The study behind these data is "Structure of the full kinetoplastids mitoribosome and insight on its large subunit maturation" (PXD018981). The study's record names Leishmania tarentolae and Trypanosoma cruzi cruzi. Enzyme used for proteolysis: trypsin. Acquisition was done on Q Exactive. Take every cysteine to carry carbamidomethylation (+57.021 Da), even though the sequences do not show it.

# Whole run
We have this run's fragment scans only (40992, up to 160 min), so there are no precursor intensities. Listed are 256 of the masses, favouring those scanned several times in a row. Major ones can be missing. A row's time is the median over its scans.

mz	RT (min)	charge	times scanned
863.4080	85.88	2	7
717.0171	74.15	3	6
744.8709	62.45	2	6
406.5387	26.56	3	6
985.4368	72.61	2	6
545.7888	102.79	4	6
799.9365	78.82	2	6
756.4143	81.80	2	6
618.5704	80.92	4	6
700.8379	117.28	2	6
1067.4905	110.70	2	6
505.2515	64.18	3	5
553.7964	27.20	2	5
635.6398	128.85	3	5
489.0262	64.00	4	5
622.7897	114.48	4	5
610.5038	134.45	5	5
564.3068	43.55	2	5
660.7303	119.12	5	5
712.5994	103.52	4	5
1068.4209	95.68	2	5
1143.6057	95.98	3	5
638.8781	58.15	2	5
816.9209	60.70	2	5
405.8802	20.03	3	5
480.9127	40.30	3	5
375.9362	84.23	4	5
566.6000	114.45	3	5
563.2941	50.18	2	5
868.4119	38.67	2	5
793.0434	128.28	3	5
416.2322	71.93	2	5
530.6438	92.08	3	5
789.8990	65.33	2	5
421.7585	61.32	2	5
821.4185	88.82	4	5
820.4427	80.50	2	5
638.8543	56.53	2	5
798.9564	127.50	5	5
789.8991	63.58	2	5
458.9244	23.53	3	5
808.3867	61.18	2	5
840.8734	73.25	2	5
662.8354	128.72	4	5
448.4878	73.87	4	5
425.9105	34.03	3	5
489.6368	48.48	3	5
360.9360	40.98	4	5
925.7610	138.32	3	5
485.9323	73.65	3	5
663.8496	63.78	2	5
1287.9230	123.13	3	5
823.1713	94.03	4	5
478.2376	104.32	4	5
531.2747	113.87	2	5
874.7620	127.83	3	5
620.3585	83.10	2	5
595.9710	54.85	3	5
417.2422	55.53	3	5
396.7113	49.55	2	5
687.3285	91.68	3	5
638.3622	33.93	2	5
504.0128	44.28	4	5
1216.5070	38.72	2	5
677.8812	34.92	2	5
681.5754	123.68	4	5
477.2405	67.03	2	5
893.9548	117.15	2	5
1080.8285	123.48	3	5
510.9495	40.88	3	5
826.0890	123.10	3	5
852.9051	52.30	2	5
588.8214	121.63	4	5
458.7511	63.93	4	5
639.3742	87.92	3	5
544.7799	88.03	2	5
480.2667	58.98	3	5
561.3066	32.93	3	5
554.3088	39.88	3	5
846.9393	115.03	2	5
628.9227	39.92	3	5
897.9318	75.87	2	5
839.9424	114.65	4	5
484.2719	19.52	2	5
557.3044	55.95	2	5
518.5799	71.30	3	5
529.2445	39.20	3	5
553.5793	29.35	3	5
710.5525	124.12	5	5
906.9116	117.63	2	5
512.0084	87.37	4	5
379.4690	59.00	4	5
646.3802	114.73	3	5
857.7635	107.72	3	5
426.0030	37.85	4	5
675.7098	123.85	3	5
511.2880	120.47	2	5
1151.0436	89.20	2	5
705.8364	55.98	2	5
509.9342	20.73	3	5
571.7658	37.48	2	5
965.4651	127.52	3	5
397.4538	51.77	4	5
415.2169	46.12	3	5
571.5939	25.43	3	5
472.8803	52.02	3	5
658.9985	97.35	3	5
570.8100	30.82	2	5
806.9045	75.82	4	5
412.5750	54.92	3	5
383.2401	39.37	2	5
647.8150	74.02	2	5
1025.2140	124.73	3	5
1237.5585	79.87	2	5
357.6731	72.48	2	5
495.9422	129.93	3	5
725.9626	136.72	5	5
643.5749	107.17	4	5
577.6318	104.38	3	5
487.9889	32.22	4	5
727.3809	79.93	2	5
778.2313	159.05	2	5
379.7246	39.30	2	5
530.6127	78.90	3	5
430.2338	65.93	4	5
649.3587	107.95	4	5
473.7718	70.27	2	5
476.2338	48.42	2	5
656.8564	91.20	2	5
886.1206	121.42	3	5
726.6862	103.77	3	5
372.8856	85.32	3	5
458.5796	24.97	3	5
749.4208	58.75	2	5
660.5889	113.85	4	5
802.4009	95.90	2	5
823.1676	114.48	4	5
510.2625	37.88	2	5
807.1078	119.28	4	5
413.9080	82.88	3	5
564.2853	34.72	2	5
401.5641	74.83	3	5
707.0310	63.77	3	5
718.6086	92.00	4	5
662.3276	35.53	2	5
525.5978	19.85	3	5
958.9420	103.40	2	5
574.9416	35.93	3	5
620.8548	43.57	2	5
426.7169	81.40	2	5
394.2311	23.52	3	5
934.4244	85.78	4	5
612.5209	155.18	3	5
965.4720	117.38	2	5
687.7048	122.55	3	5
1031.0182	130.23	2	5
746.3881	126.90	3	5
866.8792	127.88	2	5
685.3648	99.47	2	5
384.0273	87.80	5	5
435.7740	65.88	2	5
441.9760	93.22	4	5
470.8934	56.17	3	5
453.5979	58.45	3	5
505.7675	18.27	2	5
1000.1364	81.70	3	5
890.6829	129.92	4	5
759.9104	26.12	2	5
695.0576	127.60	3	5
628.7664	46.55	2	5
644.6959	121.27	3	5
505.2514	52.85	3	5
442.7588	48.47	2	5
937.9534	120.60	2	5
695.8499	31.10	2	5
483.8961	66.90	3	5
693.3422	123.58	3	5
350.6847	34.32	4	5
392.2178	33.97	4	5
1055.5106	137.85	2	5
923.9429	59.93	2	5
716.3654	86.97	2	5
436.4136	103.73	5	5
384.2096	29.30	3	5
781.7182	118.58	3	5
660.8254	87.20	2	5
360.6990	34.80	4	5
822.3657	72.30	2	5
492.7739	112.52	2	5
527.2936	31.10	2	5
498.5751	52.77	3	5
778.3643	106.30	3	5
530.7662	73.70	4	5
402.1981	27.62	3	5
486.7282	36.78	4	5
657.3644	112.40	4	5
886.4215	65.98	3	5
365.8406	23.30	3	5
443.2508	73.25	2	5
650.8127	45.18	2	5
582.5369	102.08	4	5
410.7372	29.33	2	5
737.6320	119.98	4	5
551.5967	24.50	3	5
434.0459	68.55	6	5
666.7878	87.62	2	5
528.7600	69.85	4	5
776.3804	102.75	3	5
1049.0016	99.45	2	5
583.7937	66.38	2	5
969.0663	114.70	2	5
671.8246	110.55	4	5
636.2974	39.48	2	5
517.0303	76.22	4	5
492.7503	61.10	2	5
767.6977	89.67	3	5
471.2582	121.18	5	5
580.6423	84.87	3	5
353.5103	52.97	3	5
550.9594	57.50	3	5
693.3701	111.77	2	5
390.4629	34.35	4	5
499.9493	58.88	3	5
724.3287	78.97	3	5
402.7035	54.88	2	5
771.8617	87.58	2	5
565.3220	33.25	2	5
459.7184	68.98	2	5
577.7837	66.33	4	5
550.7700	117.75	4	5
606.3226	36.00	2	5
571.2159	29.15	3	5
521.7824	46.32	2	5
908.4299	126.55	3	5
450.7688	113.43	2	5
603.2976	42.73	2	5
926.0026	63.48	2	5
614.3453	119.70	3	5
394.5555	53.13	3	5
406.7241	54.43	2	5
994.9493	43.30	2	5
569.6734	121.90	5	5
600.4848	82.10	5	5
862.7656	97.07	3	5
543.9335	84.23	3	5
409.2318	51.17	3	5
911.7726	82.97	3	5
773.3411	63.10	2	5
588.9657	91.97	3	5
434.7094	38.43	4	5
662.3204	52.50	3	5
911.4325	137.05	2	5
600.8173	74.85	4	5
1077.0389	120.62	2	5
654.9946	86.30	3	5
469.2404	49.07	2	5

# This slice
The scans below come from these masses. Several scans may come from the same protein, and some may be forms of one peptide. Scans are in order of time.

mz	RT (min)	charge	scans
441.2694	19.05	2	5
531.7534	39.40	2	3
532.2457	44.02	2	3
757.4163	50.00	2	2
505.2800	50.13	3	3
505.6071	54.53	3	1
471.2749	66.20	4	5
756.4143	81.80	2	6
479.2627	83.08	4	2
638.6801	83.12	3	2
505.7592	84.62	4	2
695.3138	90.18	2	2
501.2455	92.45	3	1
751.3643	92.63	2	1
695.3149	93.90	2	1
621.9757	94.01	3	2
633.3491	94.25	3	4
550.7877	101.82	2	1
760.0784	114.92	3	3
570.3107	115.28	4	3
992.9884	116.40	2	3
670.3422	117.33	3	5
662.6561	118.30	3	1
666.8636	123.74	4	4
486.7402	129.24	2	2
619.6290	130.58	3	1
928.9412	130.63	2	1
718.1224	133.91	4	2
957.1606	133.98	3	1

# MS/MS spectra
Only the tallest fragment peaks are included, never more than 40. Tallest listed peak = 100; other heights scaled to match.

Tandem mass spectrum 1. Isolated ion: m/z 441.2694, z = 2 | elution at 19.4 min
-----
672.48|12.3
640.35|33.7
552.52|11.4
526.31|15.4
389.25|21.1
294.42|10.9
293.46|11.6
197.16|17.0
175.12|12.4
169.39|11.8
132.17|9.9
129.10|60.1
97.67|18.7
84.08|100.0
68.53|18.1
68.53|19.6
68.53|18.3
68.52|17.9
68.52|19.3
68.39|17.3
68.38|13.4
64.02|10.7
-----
Labelled peaks: {"y1": 175.12, "y3": 389.25, "y4": 526.31, "y5": 640.35, "imm. K-NH3": 84.08}
ID: KLNHTLR (confidence 0.98)
Source protein: Uncharacterized protein (LtaPh_2005600, A0A640KEI6)

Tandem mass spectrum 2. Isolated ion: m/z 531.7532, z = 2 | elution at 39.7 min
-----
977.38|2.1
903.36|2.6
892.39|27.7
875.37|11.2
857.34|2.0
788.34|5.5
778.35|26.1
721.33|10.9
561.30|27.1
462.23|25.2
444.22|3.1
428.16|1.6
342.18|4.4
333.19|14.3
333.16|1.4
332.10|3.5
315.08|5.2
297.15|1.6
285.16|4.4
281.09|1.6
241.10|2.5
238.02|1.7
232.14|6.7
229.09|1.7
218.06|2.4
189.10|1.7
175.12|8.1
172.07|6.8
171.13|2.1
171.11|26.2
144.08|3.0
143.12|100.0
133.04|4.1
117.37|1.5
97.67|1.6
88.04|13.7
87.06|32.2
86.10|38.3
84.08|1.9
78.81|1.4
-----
Labelled peaks: {"y1": 175.12, "y2": 232.14, "y3": 333.19, "y4": 462.23, "y5": 561.30, "y6": 721.33, "y7": 778.35, "y8": 892.39, "b2": 171.11, "b3": 285.16, "b4": 342.18, "y4-H2O": 444.22, "y8-NH3": 875.37, "a2": 143.12, "int NG-CO": 144.08, "int NG": 172.07, "int GC": 218.06, "int NGC": 332.10, "imm. L/I": 86.10, "imm. N": 87.06, "imm. C(cam)": 133.04}
ID: GLNGCVETGR (confidence 0.99)
Source protein: Uncharacterized protein (LtaPh_2005600, A0A640KEI6)

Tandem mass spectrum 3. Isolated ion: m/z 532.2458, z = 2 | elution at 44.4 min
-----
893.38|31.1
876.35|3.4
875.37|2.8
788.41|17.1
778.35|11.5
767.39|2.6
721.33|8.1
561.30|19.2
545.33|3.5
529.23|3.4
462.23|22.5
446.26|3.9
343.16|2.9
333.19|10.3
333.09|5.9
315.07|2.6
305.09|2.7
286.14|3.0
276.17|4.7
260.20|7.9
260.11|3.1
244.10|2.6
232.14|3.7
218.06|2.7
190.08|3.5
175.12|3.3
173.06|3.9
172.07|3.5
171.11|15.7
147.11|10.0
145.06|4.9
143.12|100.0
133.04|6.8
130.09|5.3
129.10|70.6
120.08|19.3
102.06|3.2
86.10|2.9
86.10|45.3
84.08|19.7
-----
Compared with scan 2, the neutral mass is about 0.99 Da heavier. Recurring here: that scan's b2, y1, y2, y3, y4, y5, y6 and y7. Moved by the same mass: scan 2's b3 to 286.14, b4 to 343.16, y8 to 893.38.
Labelled peaks: {"y1": 175.12, "y2": 232.14, "y3": 333.19, "y4": 462.23, "y5": 561.30, "y6": 721.33, "y7": 778.35, "y8": 893.38, "b2": 171.11, "b3": 286.14, "b4": 343.16, "y8-H2O": 875.37, "y8-NH3": 876.35, "a2": 143.12, "int N[+0.9840]G-CO": 145.06, "int N[+0.9840]G": 173.06, "int GC": 218.06, "int CV": 260.11, "int N[+0.9840]GC": 333.09, "imm. L/I": 86.10, "imm. E": 102.06, "imm. C(cam)": 133.04}
ID: GLN[+0.9840]GCVETGR (confidence 0.99)
Source protein: Uncharacterized protein (LtaPh_2005600, A0A640KEI6)

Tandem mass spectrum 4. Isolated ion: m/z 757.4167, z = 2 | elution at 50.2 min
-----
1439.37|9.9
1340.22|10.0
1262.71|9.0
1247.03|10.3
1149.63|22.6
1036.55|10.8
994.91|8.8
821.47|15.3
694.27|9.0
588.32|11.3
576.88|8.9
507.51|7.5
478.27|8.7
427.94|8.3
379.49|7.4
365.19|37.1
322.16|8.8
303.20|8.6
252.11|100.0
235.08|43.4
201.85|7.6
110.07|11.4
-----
Labelled peaks: {"y7": 821.47, "y9": 1036.55, "y10": 1149.63, "y11": 1262.71, "b2": 252.11, "b3": 365.19, "b4": 478.27, "b2-NH3": 235.08, "imm. H": 110.07}
ID: NHLLTNPHNNIVK (confidence 0.90)
Source protein: Uncharacterized protein (LtaPh_2005600, A0A640KEI6)

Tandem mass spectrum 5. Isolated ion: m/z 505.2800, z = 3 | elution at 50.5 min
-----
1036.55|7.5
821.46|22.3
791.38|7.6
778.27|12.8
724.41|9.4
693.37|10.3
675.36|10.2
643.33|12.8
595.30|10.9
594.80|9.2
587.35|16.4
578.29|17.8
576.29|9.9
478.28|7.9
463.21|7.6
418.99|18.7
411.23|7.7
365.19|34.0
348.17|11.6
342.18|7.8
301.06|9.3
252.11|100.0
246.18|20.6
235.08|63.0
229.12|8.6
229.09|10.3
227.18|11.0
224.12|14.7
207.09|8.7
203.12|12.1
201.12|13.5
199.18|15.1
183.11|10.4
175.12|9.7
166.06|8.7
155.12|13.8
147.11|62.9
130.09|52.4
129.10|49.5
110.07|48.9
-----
The same neutral mass as scan 4, in a different charge state and at about the same time. The peaks in common include scan 4's b2, b3, b4, y7 and y9.
Labelled peaks: {"y1": 147.11, "y2": 246.18, "y5": 587.35, "y6": 724.41, "y7": 821.46, "y7^2": 411.23, "y9": 1036.55, "b2": 252.11, "b3": 365.19, "b4": 478.28, "b6": 693.37, "b10^2": 578.29, "y1-H2O": 129.10, "y1-NH3": 130.09, "b2-NH3": 235.08, "b3-NH3": 348.17, "b6-H2O": 675.36, "a2": 224.12, "int LL-CO": 199.18, "int LL": 227.18, "int NN": 229.09, "int NNI": 342.18, "int NPHN": 463.21, "int PHNNI": 576.29, "imm. H": 110.07}
ID: NHLLTNPHNNIVK (confidence 0.99)
Source protein: Uncharacterized protein (LtaPh_2005600, A0A640KEI6)

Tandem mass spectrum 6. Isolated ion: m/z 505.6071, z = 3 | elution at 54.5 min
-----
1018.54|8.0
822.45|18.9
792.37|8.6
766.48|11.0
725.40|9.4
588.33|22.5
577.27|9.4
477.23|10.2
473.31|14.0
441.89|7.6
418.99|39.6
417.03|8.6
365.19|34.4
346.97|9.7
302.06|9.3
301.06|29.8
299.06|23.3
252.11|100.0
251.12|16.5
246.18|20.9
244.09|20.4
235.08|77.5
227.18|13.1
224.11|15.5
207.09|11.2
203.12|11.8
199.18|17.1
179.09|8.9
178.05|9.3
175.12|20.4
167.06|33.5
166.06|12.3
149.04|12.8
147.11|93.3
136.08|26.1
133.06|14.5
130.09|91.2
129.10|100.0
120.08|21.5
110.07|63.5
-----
Against scan 4, the neutral mass is about 0.98 Da heavier. Recurring here: scan 4's b2 and b3. Moved by the same mass: that scan's y7 to 822.45.
Labelled peaks: {"y1": 147.11, "y2": 246.18, "y4": 473.31, "y5": 588.33, "y6": 725.40, "y7": 822.45, "b2": 252.11, "b3": 365.19, "y1-H2O": 129.10, "y1-NH3": 130.09, "b2-NH3": 235.08, "a2": 224.11, "int LL-CO": 199.18, "int LL": 227.18, "int PHN[+0.9840]NI": 577.27, "imm. H": 110.07}
ID: NHLLTNPHN[+0.9840]NIVK (confidence 0.95)
Source protein: Uncharacterized protein (LtaPh_2005600, A0A640KEI6)

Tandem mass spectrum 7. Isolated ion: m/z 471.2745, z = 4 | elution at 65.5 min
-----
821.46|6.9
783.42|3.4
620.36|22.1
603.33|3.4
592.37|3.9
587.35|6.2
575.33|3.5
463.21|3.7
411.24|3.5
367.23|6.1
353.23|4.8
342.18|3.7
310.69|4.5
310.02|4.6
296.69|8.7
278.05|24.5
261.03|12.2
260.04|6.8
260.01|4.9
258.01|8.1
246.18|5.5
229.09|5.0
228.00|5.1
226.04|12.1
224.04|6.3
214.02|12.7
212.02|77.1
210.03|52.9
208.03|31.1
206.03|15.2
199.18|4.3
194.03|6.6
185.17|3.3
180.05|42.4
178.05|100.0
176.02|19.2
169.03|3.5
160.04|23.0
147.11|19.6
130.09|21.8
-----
Relative to scan 5, the neutral mass is about 368.25 Da heavier. Recurring here: that scan's y1, y2, y5, y7 and y7^2. Moved by the same mass: that scan's b2 to 620.36 (b5 here).
Labelled peaks: {"y1": 147.11, "y2": 246.18, "y5": 587.35, "y7": 821.46, "y7^2": 411.24, "y10^2": 575.33, "b5": 620.36, "b5^2": 310.69, "b6^2": 367.23, "y1-NH3": 130.09, "b5-NH3": 603.33, "a2": 185.17, "a5": 592.37}
ID: VLRNHLLTNPHNNIVK (confidence 0.90)
Source protein: Uncharacterized protein (LtaPh_2005600, A0A640KEI6)

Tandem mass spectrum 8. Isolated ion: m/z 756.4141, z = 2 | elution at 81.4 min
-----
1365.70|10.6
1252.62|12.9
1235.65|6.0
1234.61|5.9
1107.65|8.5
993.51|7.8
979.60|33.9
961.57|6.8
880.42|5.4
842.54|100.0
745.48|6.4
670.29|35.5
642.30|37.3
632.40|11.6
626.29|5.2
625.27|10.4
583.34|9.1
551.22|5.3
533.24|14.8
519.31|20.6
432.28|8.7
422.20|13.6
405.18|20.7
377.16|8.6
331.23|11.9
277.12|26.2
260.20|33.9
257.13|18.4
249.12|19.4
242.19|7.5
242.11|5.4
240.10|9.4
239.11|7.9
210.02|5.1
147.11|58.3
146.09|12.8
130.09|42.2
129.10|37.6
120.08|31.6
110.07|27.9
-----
Labelled peaks: {"y1": 147.11, "y2": 260.20, "y3": 331.23, "y4": 432.28, "y5": 519.31, "y6": 632.40, "y7": 745.48, "y8": 842.54, "y9": 979.60, "y10": 1107.65, "b2": 277.12, "b3": 405.18, "b4": 533.24, "b5": 670.29, "b7": 880.42, "b8": 993.51, "b11": 1252.62, "b12": 1365.70, "y1-H2O": 129.10, "y1-NH3": 130.09, "y2-H2O": 242.19, "y9-H2O": 961.57, "b11-H2O": 1234.61, "a2": 249.12, "a5": 642.30, "int QQ": 257.13, "int PLLSTA": 583.34, "imm. H": 110.07, "imm. F": 120.08}
ID: FEQQHPLLSTALK (confidence 0.99)
Source protein: Uncharacterized protein (LtaPh_2005600, A0A640KEI6)

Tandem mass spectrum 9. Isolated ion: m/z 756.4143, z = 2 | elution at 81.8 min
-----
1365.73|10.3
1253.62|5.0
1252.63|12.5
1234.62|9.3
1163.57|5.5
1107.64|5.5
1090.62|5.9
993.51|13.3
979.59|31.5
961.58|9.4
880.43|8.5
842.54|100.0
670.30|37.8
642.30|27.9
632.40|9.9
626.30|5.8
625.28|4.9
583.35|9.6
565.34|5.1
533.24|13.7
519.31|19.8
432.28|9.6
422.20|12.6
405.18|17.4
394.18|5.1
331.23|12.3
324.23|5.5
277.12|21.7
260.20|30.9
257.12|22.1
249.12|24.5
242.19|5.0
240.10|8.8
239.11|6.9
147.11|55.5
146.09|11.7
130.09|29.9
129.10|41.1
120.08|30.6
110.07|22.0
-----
Same precursor as scan 8 and at about the same time. The peaks in common include that scan's y2, y3, y4, y5, y6, y8, y9 and y10.
Labelled peaks: {"y1": 147.11, "y2": 260.20, "y3": 331.23, "y4": 432.28, "y5": 519.31, "y6": 632.40, "y8": 842.54, "y9": 979.59, "y10": 1107.64, "b2": 277.12, "b3": 405.18, "b4": 533.24, "b5": 670.30, "b7": 880.43, "b8": 993.51, "b11": 1252.63, "b12": 1365.73, "y1-H2O": 129.10, "y1-NH3": 130.09, "y2-H2O": 242.19, "y9-H2O": 961.58, "y10-NH3": 1090.62, "b10-H2O": 1163.57, "b11-H2O": 1234.62, "a2": 249.12, "a5": 642.30, "int QQ": 257.12, "int PLL": 324.23, "int QQH": 394.18, "int PLLSTA": 583.35, "imm. H": 110.07, "imm. F": 120.08}
ID: FEQQHPLLSTALK (confidence 0.99)
Source protein: Uncharacterized protein (LtaPh_2005600, A0A640KEI6)

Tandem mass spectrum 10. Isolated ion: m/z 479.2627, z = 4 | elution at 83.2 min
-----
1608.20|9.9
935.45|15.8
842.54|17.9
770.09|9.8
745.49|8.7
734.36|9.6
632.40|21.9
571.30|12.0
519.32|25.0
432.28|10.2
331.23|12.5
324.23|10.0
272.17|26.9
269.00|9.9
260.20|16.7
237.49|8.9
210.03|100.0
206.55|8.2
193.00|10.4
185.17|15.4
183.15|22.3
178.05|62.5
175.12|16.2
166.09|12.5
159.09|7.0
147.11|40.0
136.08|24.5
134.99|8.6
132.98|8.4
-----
Compared with scan 9, the neutral mass is about 402.21 Da heavier. Shared peaks include that scan's y1, y2, y3, y4, y5, y6 and y8. Shifted by that mass: scan 9's b4 to 935.45 (b7 here).
Labelled peaks: {"y1": 147.11, "y2": 260.20, "y3": 331.23, "y4": 432.28, "y5": 519.32, "y6": 632.40, "y7": 745.49, "y8": 842.54, "b7": 935.45, "int PLL": 324.23}
ID: VM[+15.9949]RFEQQHPLLSTALK (confidence 0.99)
Source protein: Uncharacterized protein (LtaPh_2005600, A0A640KEI6)

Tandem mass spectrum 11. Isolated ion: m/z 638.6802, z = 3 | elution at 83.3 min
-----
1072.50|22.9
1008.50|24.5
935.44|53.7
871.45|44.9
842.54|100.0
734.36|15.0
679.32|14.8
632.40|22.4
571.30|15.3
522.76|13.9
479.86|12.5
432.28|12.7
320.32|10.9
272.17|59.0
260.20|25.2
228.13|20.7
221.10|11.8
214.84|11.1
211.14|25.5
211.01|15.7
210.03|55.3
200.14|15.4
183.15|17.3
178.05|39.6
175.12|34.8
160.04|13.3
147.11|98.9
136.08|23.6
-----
Same neutral mass as scan 10, at another charge and at about the same time. Recurring here: scan 10's b7, y1, y2, y4, y6 and y8.
Labelled peaks: {"y1": 147.11, "y2": 260.20, "y4": 432.28, "y6": 632.40, "y8": 842.54, "b5": 679.32, "b7": 935.44, "b8": 1072.50, "b7-CH4SO": 871.45, "b8-CH4SO": 1008.50, "int PL-CO": 183.15, "int PL": 211.14}
ID: VM[+15.9949]RFEQQHPLLSTALK (confidence 0.90)
Source protein: Uncharacterized protein (LtaPh_2005600, A0A640KEI6)

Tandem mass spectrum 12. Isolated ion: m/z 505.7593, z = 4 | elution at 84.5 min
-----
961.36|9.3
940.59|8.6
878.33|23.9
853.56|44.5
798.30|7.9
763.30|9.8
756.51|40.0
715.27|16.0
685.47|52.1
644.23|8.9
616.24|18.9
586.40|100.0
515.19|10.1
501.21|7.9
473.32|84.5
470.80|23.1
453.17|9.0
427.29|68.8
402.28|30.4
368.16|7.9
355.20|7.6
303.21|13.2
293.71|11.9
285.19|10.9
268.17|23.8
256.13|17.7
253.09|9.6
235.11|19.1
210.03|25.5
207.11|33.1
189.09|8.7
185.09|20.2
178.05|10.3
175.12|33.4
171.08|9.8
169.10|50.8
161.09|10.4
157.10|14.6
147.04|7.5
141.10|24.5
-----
Labelled peaks: {"y1": 175.12, "y2": 303.21, "y3": 402.28, "y4": 473.32, "y5": 586.40, "y5^2": 293.71, "y6": 685.47, "y7": 756.51, "y8": 853.56, "y8^2": 427.29, "y8^3": 285.19, "y9": 940.59, "y9^2": 470.80, "b2": 235.11, "b4": 501.21, "b5": 616.24, "b6": 763.30, "b7": 878.33, "b8-H2O": 961.36, "a2": 207.11, "int PA-CO": 141.10, "int SP-CO": 157.10, "int TS-CO": 161.09, "int PA": 169.10, "int TS-H2O": 171.08, "int SP": 185.09, "int TS": 189.09, "int HD": 253.09, "int SPA": 256.13, "int PAV": 268.17, "int SPAV": 355.20, "int AEHD": 453.17, "int HDFD": 515.19}
ID: YAEHDFDTTSPAVLAVKR (confidence 0.99)
Source protein: Uncharacterized protein (LtaPh_2005600, A0A640KEI6)

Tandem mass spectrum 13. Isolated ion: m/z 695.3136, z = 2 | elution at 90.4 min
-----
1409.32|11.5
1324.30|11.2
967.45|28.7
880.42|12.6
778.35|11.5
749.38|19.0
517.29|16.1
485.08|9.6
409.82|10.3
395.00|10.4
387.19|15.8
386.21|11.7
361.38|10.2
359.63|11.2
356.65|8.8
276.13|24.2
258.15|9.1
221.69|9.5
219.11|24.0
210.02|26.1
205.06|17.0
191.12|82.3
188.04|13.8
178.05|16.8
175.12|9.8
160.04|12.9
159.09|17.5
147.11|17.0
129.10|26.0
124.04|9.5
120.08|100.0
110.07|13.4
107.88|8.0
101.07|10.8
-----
Labelled peaks: {"y1": 147.11, "y4": 517.29, "y6": 749.38, "y7": 880.42, "y8": 967.45, "b2": 219.11, "b3": 276.13, "y1-H2O": 129.10, "y2-H2O": 258.15, "y3-H2O": 386.21, "y3-NH3": 387.19, "a2": 191.12, "int GM[+15.9949]": 205.06, "imm. Q": 101.07, "imm. F": 120.08}
ID: AFGM[+15.9949]SMMTIQEK (confidence 0.99)
Source protein: Uncharacterized protein (LtaPh_2005600, A0A640KEI6)

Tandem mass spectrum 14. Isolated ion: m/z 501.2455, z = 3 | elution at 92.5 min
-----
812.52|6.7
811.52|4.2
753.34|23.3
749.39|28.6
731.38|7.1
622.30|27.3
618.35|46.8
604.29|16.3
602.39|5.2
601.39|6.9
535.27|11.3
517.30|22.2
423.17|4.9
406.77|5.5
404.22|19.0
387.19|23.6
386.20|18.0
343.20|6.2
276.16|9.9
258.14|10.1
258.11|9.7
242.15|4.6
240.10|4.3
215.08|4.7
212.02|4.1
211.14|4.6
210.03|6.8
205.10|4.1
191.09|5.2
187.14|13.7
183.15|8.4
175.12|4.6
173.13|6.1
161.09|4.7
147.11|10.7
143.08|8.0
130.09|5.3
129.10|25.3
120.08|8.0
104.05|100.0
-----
Compared with scan 13, the neutral mass is about 112.10 Da heavier. The peaks in common include scan 13's y1, y4 and y6.
Labelled peaks: {"y1": 147.11, "y2": 276.16, "y3": 404.22, "y4": 517.30, "y5": 618.35, "y6": 749.39, "b5": 535.27, "b6": 622.30, "b7": 753.34, "y1-H2O": 129.10, "y1-NH3": 130.09, "y2-H2O": 258.14, "y3-H2O": 386.20, "y3-NH3": 387.19, "y6-H2O": 731.38, "b6-H2O": 604.29, "int QE-H2O": 240.10, "int IQ": 242.15, "int QE": 258.11, "int TIQ": 343.20, "int FGMS": 423.17, "imm. M": 104.05, "imm. F": 120.08}
ID: KAFGMSMMTIQEK (confidence 0.99)
Source protein: Uncharacterized protein (LtaPh_2005600, A0A640KEI6)

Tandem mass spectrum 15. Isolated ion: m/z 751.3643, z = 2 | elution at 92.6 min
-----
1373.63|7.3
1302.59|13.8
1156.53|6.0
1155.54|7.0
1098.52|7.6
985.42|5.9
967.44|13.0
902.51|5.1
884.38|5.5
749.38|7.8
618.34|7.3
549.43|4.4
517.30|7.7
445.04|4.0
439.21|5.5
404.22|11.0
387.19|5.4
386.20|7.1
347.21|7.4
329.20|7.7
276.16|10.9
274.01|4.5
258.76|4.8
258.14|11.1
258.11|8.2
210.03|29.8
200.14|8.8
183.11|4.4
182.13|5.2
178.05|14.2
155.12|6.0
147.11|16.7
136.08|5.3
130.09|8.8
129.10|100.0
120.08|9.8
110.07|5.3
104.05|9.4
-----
Same neutral mass as scan 14, in a different charge state and at about the same time. Recurring here: that scan's y1, y2, y3, y4, y5 and y6.
Labelled peaks: {"y1": 147.11, "y2": 276.16, "y3": 404.22, "y4": 517.30, "y5": 618.34, "y6": 749.38, "y8": 967.44, "y11": 1302.59, "y12": 1373.63, "b2": 200.14, "b3": 347.21, "b8": 884.38, "b9": 985.42, "b10": 1098.52, "y1-H2O": 129.10, "y1-NH3": 130.09, "y2-H2O": 258.14, "y3-H2O": 386.20, "y3-NH3": 387.19, "b2-H2O": 182.13, "b2-NH3": 183.11, "b3-H2O": 329.20, "int QE": 258.11, "imm. M": 104.05, "imm. F": 120.08}
ID: KAFGMSMMTIQEK (confidence 0.99)
Source protein: Uncharacterized protein (LtaPh_2005600, A0A640KEI6)

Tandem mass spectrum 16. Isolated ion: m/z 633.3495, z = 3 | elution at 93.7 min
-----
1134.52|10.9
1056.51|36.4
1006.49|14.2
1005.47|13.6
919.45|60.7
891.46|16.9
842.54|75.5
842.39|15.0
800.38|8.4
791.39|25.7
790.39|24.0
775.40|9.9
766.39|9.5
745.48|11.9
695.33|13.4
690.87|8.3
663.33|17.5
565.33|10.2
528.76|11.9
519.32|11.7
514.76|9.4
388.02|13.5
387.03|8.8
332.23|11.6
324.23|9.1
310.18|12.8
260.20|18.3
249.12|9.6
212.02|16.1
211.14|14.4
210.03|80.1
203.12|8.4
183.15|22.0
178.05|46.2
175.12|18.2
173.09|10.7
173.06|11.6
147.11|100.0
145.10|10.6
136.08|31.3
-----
Relative to scan 11, this peptide measures about 15.99 Da lighter. Shared peaks include that scan's y1, y2 and y8. Moved by the same mass: that scan's b5 to 663.33, b7 to 919.45, b8 to 1056.51.
Labelled peaks: {"y1": 147.11, "y2": 260.20, "y5": 519.32, "y7": 745.48, "y8": 842.54, "b5": 663.33, "b6": 791.39, "b7": 919.45, "b8": 1056.51, "b8^2": 528.76, "b13-H2O^2": 775.40, "a2": 203.12, "a7": 891.46, "int TA-CO": 145.10, "int TA": 173.09, "int PL-CO": 183.15, "int PL": 211.14, "int PLL": 324.23}
ID: VMRFEQQHPLLSTALK (confidence 0.99)
Source protein: Uncharacterized protein (LtaPh_2005600, A0A640KEI6)

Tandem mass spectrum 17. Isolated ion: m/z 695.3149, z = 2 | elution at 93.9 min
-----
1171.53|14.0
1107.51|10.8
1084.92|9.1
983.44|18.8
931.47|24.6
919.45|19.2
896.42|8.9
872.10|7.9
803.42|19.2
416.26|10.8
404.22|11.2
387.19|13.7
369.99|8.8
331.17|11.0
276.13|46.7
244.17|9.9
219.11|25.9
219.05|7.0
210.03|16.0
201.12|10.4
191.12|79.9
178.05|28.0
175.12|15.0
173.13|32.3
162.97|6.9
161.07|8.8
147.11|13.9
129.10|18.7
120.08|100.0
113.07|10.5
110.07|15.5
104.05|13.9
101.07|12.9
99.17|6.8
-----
The same precursor as scan 13, but 4 min later. A modification may sit on another residue here, which would move the fragments between the two sites. The peaks in common include scan 13's b2, b3 and y1.
Labelled peaks: {"y1": 147.11, "y3": 404.22, "y7": 896.42, "y8": 983.44, "y10": 1171.53, "b2": 219.11, "b3": 276.13, "y1-H2O": 129.10, "y3-NH3": 387.19, "y8-CH4SO": 919.45, "y10-CH4SO": 1107.51, "a2": 191.12, "imm. Q": 101.07, "imm. M": 104.05, "imm. F": 120.08}
ID: AFGMSMM[+15.9949]TIQEK (confidence 0.55) or AFGMSM[+15.9949]MTIQEK (confidence 0.45)
Localization is not certain.
Source protein: Uncharacterized protein (LtaPh_2005600, A0A640KEI6)

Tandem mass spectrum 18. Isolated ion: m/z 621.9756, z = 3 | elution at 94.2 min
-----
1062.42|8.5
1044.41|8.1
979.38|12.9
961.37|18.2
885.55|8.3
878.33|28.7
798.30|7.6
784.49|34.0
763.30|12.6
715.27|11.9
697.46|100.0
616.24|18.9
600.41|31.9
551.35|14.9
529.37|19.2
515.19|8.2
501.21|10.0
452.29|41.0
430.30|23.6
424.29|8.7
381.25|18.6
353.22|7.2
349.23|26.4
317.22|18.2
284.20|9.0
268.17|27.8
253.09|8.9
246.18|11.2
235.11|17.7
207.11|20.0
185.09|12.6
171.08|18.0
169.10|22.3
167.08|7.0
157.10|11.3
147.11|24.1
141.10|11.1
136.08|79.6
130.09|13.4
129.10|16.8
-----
Relative to scan 12, the neutral mass is about 156.10 Da lighter. Shared peaks include scan 12's b2, b4, b5, b6 and b7. Moved by the same mass: that scan's y2 to 147.11 (y1 here), y3 to 246.18 (y2 here), y4 to 317.22 (y3 here), y5 to 430.30 (y4 here), y6 to 529.37 (y5 here).
Labelled peaks: {"y1": 147.11, "y2": 246.18, "y3": 317.22, "y4": 430.30, "y5": 529.37, "y6": 600.41, "y7": 697.46, "y7^2": 349.23, "y8": 784.49, "y9": 885.55, "b2": 235.11, "b4": 501.21, "b5": 616.24, "b6": 763.30, "b7": 878.33, "b8": 979.38, "y1-H2O": 129.10, "y1-NH3": 130.09, "b8-H2O": 961.37, "b9-H2O": 1062.42, "a2": 207.11, "int PA-CO": 141.10, "int SP-CO": 157.10, "int SP-H2O": 167.08, "int PA": 169.10, "int SP": 185.09, "int HD": 253.09, "int PAV": 268.17, "int AVL": 284.20, "int PAVL": 381.25, "int PAVLA": 452.29, "int HDFD": 515.19, "int PAVLAV": 551.35, "imm. Y": 136.08}
ID: YAEHDFDTTSPAVLAVK (confidence 0.99)
Source protein: Uncharacterized protein (LtaPh_2005600, A0A640KEI6)

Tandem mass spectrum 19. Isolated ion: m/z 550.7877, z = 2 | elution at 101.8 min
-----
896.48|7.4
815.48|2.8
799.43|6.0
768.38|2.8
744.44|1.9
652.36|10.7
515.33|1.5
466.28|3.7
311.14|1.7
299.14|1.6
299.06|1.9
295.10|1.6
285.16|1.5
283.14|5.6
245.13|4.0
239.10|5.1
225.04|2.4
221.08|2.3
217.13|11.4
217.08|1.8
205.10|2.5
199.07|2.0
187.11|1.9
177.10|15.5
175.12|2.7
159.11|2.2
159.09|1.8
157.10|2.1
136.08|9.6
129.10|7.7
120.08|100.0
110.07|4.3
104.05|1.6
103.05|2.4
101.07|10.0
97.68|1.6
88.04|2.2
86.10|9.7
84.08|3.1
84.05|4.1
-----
Labelled peaks: {"y3": 466.28, "y4": 652.36, "y5": 799.43, "y6": 896.48, "b2": 205.10, "y1-H2O": 129.10, "a2": 177.10, "int FP-CO": 217.13, "int FP": 245.13, "imm. K-NH3": 84.08, "imm. F": 120.08, "imm. Y": 136.08, "imm. W": 159.09}
ID: GFPFWYRK (confidence 0.98)
Source protein: Uncharacterized protein (LtaPh_2005600, A0A640KEI6)

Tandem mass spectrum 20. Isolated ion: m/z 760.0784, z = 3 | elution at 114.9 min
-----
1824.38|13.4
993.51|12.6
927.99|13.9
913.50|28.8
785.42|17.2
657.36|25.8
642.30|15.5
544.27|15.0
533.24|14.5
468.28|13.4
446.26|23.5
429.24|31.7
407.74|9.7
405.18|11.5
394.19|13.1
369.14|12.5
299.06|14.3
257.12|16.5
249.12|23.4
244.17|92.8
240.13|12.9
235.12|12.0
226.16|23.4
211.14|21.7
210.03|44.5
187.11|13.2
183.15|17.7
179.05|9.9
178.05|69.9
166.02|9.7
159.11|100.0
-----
Compared with scan 9, this peptide measures about 766.40 Da heavier. The peaks in common include that scan's b3, b4 and b8. Shifted by that mass: that scan's y1 to 913.50 (y8 here).
Labelled peaks: {"y2": 244.17, "y4": 429.24, "y5": 544.27, "y6": 657.36, "y7": 785.42, "y8": 913.50, "b3": 405.18, "b4": 533.24, "b8": 993.51, "y2-H2O": 226.16, "a2": 249.12, "int QQH": 394.19}
ID: FEQQHPLLSTALKQLDGQPK (confidence 0.90)
Source protein: Uncharacterized protein (LtaPh_2005600, A0A640KEI6)

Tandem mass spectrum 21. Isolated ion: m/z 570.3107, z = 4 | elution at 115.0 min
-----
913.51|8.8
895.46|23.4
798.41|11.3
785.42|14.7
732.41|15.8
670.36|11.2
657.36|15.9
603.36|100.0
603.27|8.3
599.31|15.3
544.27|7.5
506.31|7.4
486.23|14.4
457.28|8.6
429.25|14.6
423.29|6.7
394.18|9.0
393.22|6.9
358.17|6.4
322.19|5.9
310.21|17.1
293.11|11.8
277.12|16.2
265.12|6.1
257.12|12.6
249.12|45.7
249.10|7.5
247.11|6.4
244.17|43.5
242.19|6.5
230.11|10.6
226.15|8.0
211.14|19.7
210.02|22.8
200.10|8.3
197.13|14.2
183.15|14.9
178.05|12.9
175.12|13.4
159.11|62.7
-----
Same neutral mass as scan 20, at another charge and at about the same time. Shared peaks include scan 20's y2, y4, y5, y6, y7 and y8.
Labelled peaks: {"y2": 244.17, "y4": 429.25, "y5": 544.27, "y6": 657.36, "y7": 785.42, "y8": 913.51, "b2": 277.12, "y2-H2O": 226.15, "a2": 249.12, "int QQH": 394.18}
ID: FEQQHPLLSTALKQLDGQPK (confidence 0.90)
Source protein: Uncharacterized protein (LtaPh_2005600, A0A640KEI6)

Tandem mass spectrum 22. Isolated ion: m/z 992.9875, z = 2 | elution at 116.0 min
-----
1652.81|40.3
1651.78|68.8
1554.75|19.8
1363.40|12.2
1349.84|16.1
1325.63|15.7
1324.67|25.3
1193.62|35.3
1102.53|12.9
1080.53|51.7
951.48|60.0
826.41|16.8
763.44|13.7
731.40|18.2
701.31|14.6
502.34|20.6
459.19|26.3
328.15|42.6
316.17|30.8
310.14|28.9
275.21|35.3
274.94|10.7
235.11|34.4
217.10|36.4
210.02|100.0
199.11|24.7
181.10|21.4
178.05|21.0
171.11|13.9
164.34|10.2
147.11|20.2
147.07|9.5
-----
Labelled peaks: {"y1": 147.11, "y2": 275.21, "y4": 502.34, "y6": 731.40, "y8": 951.48, "y9": 1080.53, "y10": 1193.62, "y11": 1324.67, "y13": 1554.75, "y14": 1651.78, "y14^2": 826.41, "b2": 235.11, "b2-H2O": 217.10, "b3-H2O": 316.17, "int PT-CO": 171.11, "int PT-H2O": 181.10, "int PT": 199.11, "int PTE-H2O": 310.14, "int PTE": 328.15, "int PTEM": 459.19, "int PTEMLE": 701.31}
ID: FSVPTEMLEGYNDNIKK (confidence 0.99)
Source protein: Uncharacterized protein (LtaPh_2005600, A0A640KEI6)

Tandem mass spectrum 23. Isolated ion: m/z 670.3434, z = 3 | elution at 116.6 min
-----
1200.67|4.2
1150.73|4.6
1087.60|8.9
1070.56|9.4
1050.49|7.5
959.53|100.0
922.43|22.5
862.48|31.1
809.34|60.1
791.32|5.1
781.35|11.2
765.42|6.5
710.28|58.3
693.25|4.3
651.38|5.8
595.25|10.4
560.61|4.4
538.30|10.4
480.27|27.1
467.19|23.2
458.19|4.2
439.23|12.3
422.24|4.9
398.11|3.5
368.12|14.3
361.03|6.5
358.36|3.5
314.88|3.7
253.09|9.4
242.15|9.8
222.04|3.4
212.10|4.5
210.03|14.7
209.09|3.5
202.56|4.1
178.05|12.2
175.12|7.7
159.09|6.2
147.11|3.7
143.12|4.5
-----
Labelled peaks: {"y1": 175.12, "y3": 439.23, "y4": 538.30, "y5": 651.38, "y6": 765.42, "y7": 862.48, "y8": 959.53, "y8^2": 480.27, "y9": 1087.60, "y10": 1200.67, "b2": 253.09, "b3": 368.12, "b4": 467.19, "b5": 595.25, "b6": 710.28, "b7": 809.34, "b8": 922.43, "b9": 1050.49, "y9-NH3": 1070.56, "b6-NH3": 693.25, "a7": 781.35, "int PN": 212.10, "int LQ": 242.15, "int DVQD": 458.19}
ID: DHDVQDVLQPPNLVTYR (confidence 0.99)
Source protein: Uncharacterized protein (LtaPh_2005600, A0A640KEI6)

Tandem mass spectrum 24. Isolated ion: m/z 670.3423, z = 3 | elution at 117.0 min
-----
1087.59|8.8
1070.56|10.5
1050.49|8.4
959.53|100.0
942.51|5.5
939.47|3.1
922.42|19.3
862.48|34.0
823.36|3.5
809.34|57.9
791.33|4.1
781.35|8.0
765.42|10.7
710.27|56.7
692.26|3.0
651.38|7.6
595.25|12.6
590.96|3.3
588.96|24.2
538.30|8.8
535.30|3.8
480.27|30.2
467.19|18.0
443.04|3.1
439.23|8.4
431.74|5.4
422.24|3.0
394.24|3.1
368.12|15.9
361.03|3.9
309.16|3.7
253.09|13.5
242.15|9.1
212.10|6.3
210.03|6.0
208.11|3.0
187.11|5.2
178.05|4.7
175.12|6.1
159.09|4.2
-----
The same precursor as scan 23 and at about the same time. Recurring here: that scan's y3, y4, y5, y6, y7, y8, y8^2 and y9.
Labelled peaks: {"y1": 175.12, "y3": 439.23, "y4": 538.30, "y5": 651.38, "y6": 765.42, "y7": 862.48, "y7^2": 431.74, "y8": 959.53, "y8^2": 480.27, "y9": 1087.59, "b2": 253.09, "b3": 368.12, "b4": 467.19, "b5": 595.25, "b6": 710.27, "b7": 809.34, "b8": 922.42, "b9": 1050.49, "y8-NH3": 942.51, "y9-NH3": 1070.56, "y9-H2O^2": 535.30, "b6-H2O": 692.26, "b7-H2O": 791.33, "a7": 781.35, "int PN": 212.10, "int LQ": 242.15, "int PPN": 309.16, "int PPNL": 422.24}
ID: DHDVQDVLQPPNLVTYR (confidence 0.99)
Source protein: Uncharacterized protein (LtaPh_2005600, A0A640KEI6)

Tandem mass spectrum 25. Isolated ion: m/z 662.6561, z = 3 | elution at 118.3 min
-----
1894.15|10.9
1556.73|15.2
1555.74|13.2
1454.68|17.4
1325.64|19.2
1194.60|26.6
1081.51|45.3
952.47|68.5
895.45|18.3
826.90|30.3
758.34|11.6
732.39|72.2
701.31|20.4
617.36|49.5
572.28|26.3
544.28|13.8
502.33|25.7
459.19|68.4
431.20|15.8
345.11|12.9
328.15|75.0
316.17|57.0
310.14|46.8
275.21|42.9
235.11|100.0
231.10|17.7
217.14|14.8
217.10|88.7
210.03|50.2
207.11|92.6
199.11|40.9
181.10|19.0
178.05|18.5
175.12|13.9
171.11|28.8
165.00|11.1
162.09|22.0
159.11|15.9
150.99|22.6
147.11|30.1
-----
Relative to scan 22, this peptide measures about 0.99 Da heavier. The peaks in common include scan 22's b2, y1, y2 and y4. Moved by the same mass: that scan's y6 to 732.39, y8 to 952.47, y9 to 1081.51, y10 to 1194.60, y11 to 1325.64.
Labelled peaks: {"y1": 147.11, "y2": 275.21, "y4": 502.33, "y5": 617.36, "y6": 732.39, "y7": 895.45, "y8": 952.47, "y9": 1081.51, "y10": 1194.60, "y11": 1325.64, "y12": 1454.68, "y13": 1555.74, "y14^2": 826.90, "b2": 235.11, "b2-H2O": 217.10, "b3-H2O": 316.17, "a2": 207.11, "int PT-CO": 171.11, "int PT-H2O": 181.10, "int PT": 199.11, "int TE": 231.10, "int PTE-H2O": 310.14, "int PTE": 328.15, "int N[+0.9840]DN": 345.11, "int MLEG": 431.20, "int PTEM": 459.19, "int PTEML": 572.28, "int PTEMLE": 701.31}
ID: FSVPTEMLEGYN[+0.9840]DNIKK (confidence 0.99)
Source protein: Uncharacterized protein (LtaPh_2005600, A0A640KEI6)

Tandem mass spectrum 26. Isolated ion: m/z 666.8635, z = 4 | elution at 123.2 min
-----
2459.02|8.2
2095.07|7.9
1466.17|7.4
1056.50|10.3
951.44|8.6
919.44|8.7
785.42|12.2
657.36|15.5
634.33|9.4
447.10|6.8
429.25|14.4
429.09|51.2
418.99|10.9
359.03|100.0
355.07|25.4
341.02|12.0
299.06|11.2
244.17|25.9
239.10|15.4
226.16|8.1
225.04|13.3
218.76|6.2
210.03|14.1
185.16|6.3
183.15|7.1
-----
Against scan 21, the neutral mass is about 386.21 Da heavier. Recurring here: that scan's y2, y4, y6 and y7.
Labelled peaks: {"y2": 244.17, "y4": 429.25, "y6": 657.36, "y7": 785.42, "b7": 919.44, "b8": 1056.50, "y2-H2O": 226.16}
ID: VMRFEQQHPLLSTALKQLDGQPK (confidence 0.90)
Source protein: Uncharacterized protein (LtaPh_2005600, A0A640KEI6)

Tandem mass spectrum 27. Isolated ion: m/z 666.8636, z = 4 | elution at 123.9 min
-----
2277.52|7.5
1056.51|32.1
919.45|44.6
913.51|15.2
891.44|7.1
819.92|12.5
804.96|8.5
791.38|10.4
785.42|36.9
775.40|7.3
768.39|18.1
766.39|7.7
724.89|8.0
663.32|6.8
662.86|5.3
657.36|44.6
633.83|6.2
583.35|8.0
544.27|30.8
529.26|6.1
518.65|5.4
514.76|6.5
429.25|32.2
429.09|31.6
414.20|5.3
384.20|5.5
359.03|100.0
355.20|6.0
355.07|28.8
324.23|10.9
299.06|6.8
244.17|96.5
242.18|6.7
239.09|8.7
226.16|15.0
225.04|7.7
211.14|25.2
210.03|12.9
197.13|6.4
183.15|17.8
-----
Same precursor as scan 26. Recurring here: that scan's b7, b8, y2, y4, y6 and y7.
Labelled peaks: {"y2": 244.17, "y4": 429.25, "y5": 544.27, "y6": 657.36, "y7": 785.42, "y8": 913.51, "y15^2": 804.96, "b5": 663.32, "b6": 791.38, "b7": 919.45, "b8": 1056.51, "b10^2": 633.83, "b14^2": 819.92, "y2-H2O": 226.16, "y3-NH3": 355.20, "y7-NH3": 768.39, "y7-H2O^2": 384.20, "b12-H2O^2": 724.89, "b13-H2O^2": 775.40, "int PL-CO": 183.15, "int PL": 211.14, "int PLL": 324.23, "int PLLSTA": 583.35}
ID: VMRFEQQHPLLSTALKQLDGQPK (confidence 0.99)
Source protein: Uncharacterized protein (LtaPh_2005600, A0A640KEI6)

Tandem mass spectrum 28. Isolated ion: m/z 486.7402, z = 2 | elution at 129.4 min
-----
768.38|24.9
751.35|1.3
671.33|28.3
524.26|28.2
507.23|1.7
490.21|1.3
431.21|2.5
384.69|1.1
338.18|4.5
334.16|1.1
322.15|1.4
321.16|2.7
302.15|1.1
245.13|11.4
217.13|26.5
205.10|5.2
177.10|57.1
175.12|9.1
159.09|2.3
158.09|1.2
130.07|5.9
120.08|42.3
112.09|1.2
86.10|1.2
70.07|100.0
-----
Relative to scan 19, the neutral mass is about 128.09 Da lighter. Recurring here: that scan's b2. Moved by the same mass: that scan's y3 to 338.18 (y2 here), y4 to 524.26 (y3 here), y5 to 671.33 (y4 here), y6 to 768.38 (y5 here).
Labelled peaks: {"y1": 175.12, "y2": 338.18, "y3": 524.26, "y4": 671.33, "y5": 768.38, "y5^2": 384.69, "b2": 205.10, "b3": 302.15, "y1-NH3": 158.09, "y2-NH3": 321.16, "y3-NH3": 507.23, "y5-NH3": 751.35, "b4-H2O": 431.21, "a2": 177.10, "int FP-CO": 217.13, "int FP": 245.13, "int FW": 334.16, "imm. P": 70.07, "imm. R-NH3": 112.09, "imm. F": 120.08, "imm. W": 159.09}
ID: GFPFWYR (confidence 0.99)
Source protein: Uncharacterized protein (LtaPh_2005600, A0A640KEI6)

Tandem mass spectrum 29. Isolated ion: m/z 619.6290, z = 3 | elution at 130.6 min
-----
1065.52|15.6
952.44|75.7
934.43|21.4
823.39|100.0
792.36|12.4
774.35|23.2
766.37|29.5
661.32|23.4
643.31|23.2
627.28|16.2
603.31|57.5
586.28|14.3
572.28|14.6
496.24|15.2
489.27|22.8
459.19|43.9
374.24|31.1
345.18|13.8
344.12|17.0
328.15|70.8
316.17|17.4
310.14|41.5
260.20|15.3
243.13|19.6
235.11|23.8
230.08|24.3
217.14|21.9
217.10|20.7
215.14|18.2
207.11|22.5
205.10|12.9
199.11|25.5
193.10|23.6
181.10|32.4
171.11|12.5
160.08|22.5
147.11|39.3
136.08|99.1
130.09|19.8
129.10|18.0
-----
Against scan 22, the neutral mass is about 128.10 Da lighter. The peaks in common include scan 22's b2 and y1. Moved by the same mass: that scan's y4 to 374.24 (y3 here), y6 to 603.31 (y5 here), y8 to 823.39 (y7 here), y9 to 952.44 (y8 here), y10 to 1065.52 (y9 here).
Labelled peaks: {"y1": 147.11, "y2": 260.20, "y3": 374.24, "y4": 489.27, "y5": 603.31, "y6": 766.37, "y7": 823.39, "y8": 952.44, "y9": 1065.52, "b2": 235.11, "b6": 661.32, "b7": 792.36, "y1-H2O": 129.10, "y1-NH3": 130.09, "y5-NH3": 586.28, "y8-H2O": 934.43, "b2-H2O": 217.10, "b3-H2O": 316.17, "b6-H2O": 643.31, "b7-H2O": 774.35, "a2": 207.11, "int PT-CO": 171.11, "int PT-H2O": 181.10, "int PT": 199.11, "int LE-CO": 215.14, "int ND": 230.08, "int LE": 243.13, "int PTE-H2O": 310.14, "int PTE": 328.15, "int NDN": 344.12, "int PTEM": 459.19, "int PTEML": 572.28, "imm. Y": 136.08}
ID: FSVPTEMLEGYNDNIK (confidence 0.99)
Source protein: Uncharacterized protein (LtaPh_2005600, A0A640KEI6)

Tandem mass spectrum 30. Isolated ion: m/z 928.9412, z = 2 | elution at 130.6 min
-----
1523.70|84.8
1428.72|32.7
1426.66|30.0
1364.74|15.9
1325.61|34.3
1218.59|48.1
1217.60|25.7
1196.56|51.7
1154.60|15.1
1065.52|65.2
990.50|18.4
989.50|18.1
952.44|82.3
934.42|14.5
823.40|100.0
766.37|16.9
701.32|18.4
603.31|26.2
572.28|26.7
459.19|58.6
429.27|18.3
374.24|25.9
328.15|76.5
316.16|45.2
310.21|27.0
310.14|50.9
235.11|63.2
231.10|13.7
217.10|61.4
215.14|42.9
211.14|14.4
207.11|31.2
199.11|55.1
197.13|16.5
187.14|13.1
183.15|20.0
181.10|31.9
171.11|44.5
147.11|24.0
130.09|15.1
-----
The same neutral mass as scan 29, at another charge and at about the same time. Shared peaks include that scan's b2, y1, y3, y5, y6, y7, y8 and y9.
Labelled peaks: {"y1": 147.11, "y3": 374.24, "y5": 603.31, "y6": 766.37, "y7": 823.40, "y8": 952.44, "y9": 1065.52, "y10": 1196.56, "y11": 1325.61, "y12": 1426.66, "y13": 1523.70, "b2": 235.11, "y1-NH3": 130.09, "y8-H2O": 934.42, "b2-H2O": 217.10, "b3-H2O": 316.16, "a2": 207.11, "int PT-CO": 171.11, "int PT-H2O": 181.10, "int VP": 197.13, "int PT": 199.11, "int TE": 231.10, "int PTE-H2O": 310.14, "int PTE": 328.15, "int PTEM": 459.19, "int PTEML": 572.28, "int PTEMLE": 701.32}
ID: FSVPTEMLEGYNDNIK (confidence 0.99)
Source protein: Uncharacterized protein (LtaPh_2005600, A0A640KEI6)

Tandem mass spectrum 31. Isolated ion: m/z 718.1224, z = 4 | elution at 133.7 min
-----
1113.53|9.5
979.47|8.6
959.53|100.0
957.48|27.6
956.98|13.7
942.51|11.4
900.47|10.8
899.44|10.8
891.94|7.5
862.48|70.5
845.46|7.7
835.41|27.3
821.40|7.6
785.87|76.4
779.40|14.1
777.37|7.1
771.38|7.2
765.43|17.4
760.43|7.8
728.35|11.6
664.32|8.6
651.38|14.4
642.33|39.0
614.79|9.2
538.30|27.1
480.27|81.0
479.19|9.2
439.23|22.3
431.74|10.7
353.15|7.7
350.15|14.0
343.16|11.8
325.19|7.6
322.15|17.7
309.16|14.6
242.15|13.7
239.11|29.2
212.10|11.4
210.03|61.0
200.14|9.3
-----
Against scan 23, this peptide measures about 860.45 Da heavier. The peaks in common include scan 23's y3, y4, y5, y6, y7, y8 and y8^2. Shifted by that mass: that scan's b2 to 1113.53 (b8 here).
Labelled peaks: {"y3": 439.23, "y4": 538.30, "y5": 651.38, "y6": 765.43, "y7": 862.48, "y7^2": 431.74, "y8": 959.53, "y8^2": 480.27, "b2": 350.15, "b3": 479.19, "b8": 1113.53, "b9^2": 614.79, "b10^2": 664.32, "b11^2": 728.35, "b12^2": 785.87, "b13^2": 835.41, "b14^2": 891.94, "y7-NH3": 845.46, "y8-NH3": 942.51, "a2": 322.15, "int PN": 212.10, "int LQ": 242.15, "int PPN": 309.16, "int PNL": 325.19, "int DVQ": 343.16}
ID: YWEILRDHDVQDVLQPPNLVTYR (confidence 0.99)
Source protein: Uncharacterized protein (LtaPh_2005600, A0A640KEI6)

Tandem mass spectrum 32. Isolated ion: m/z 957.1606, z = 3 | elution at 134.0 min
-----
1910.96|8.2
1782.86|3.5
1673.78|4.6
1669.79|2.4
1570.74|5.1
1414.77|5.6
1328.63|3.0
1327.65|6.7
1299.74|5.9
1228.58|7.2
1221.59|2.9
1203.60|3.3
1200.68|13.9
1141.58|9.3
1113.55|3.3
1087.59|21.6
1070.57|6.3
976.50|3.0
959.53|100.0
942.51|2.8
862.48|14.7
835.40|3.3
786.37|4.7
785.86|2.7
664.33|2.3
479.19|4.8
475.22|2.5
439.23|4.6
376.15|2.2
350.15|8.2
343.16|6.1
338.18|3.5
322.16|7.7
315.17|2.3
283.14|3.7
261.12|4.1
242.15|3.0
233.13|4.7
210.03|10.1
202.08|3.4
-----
The same neutral mass as scan 31, in a different charge state and at about the same time. Shared peaks include scan 31's b3, b8, b10^2, b12^2, b13^2, y3, y7 and y8.
Labelled peaks: {"y2": 338.18, "y3": 439.23, "y7": 862.48, "y8": 959.53, "y9": 1087.59, "y10": 1200.68, "y11": 1299.74, "y12": 1414.77, "b2": 350.15, "b3": 479.19, "b7": 976.50, "b8": 1113.55, "b9": 1228.58, "b10": 1327.65, "b10^2": 664.33, "b12": 1570.74, "b12^2": 785.86, "b13": 1669.79, "b13^2": 835.40, "b14": 1782.86, "b15": 1910.96, "y8-NH3": 942.51, "y9-NH3": 1070.57, "a2": 322.16, "int LQ": 242.15, "int DVQ": 343.16, "b12^2 M+1": 786.37}
ID: YWEILRDHDVQDVLQPPNLVTYR (confidence 0.99)
Source protein: Uncharacterized protein (LtaPh_2005600, A0A640KEI6)

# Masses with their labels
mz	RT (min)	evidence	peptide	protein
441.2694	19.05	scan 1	KLNHTLR	Uncharacterized protein (A0A640KEI6)
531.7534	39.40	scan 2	GLNGCVETGR	Uncharacterized protein (A0A640KEI6)
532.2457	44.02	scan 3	GLN[+0.9840]GCVETGR	Uncharacterized protein (A0A640KEI6)
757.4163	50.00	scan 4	NHLLTNPHNNIVK	Uncharacterized protein (A0A640KEI6)
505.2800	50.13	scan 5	NHLLTNPHNNIVK	Uncharacterized protein (A0A640KEI6)
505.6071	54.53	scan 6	NHLLTNPHN[+0.9840]NIVK	Uncharacterized protein (A0A640KEI6)
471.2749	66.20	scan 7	VLRNHLLTNPHNNIVK	Uncharacterized protein (A0A640KEI6)
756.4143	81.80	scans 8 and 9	FEQQHPLLSTALK	Uncharacterized protein (A0A640KEI6)
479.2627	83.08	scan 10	VM[+15.9949]RFEQQHPLLSTALK	Uncharacterized protein (A0A640KEI6)
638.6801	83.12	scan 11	VM[+15.9949]RFEQQHPLLSTALK	Uncharacterized protein (A0A640KEI6)
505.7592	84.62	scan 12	YAEHDFDTTSPAVLAVKR	Uncharacterized protein (A0A640KEI6)
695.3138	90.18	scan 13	AFGM[+15.9949]SMMTIQEK	Uncharacterized protein (A0A640KEI6)
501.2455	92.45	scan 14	KAFGMSMMTIQEK	Uncharacterized protein (A0A640KEI6)
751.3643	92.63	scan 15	KAFGMSMMTIQEK	Uncharacterized protein (A0A640KEI6)
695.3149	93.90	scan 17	AFGMSMM[+15.9949]TIQEK (site uncertain)	Uncharacterized protein (A0A640KEI6)
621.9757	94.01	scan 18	YAEHDFDTTSPAVLAVK	Uncharacterized protein (A0A640KEI6)
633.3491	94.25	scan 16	VMRFEQQHPLLSTALK	Uncharacterized protein (A0A640KEI6)
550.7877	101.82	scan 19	GFPFWYRK	Uncharacterized protein (A0A640KEI6)
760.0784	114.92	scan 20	FEQQHPLLSTALKQLDGQPK	Uncharacterized protein (A0A640KEI6)
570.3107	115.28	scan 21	FEQQHPLLSTALKQLDGQPK	Uncharacterized protein (A0A640KEI6)
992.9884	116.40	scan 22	FSVPTEMLEGYNDNIKK	Uncharacterized protein (A0A640KEI6)
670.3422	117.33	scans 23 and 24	DHDVQDVLQPPNLVTYR	Uncharacterized protein (A0A640KEI6)
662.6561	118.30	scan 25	FSVPTEMLEGYN[+0.9840]DNIKK	Uncharacterized protein (A0A640KEI6)
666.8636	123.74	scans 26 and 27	VMRFEQQHPLLSTALKQLDGQPK	Uncharacterized protein (A0A640KEI6)
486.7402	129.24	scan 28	GFPFWYR	Uncharacterized protein (A0A640KEI6)
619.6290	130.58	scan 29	FSVPTEMLEGYNDNIK	Uncharacterized protein (A0A640KEI6)
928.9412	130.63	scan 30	FSVPTEMLEGYNDNIK	Uncharacterized protein (A0A640KEI6)
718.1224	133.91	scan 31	YWEILRDHDVQDVLQPPNLVTYR	Uncharacterized protein (A0A640KEI6)
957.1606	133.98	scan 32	YWEILRDHDVQDVLQPPNLVTYR	Uncharacterized protein (A0A640KEI6)

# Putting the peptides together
- Scans 1, 2, 3, 4, 5, 6, 7, 8, 9, 10, 11, 12, 13, 14, 15, 16, 17, 18, 19, 20, 21, 22, 23, 24, 25, 26, 27, 28, 29, 30, 31 and 32: 18 peptides of Uncharacterized protein (LtaPh_2005600, A0A640KEI6). These scans cover residues 129-159, 171-199, 211-228, 234-249, 258-264, 274-296 and 323-332 of its 429 residues.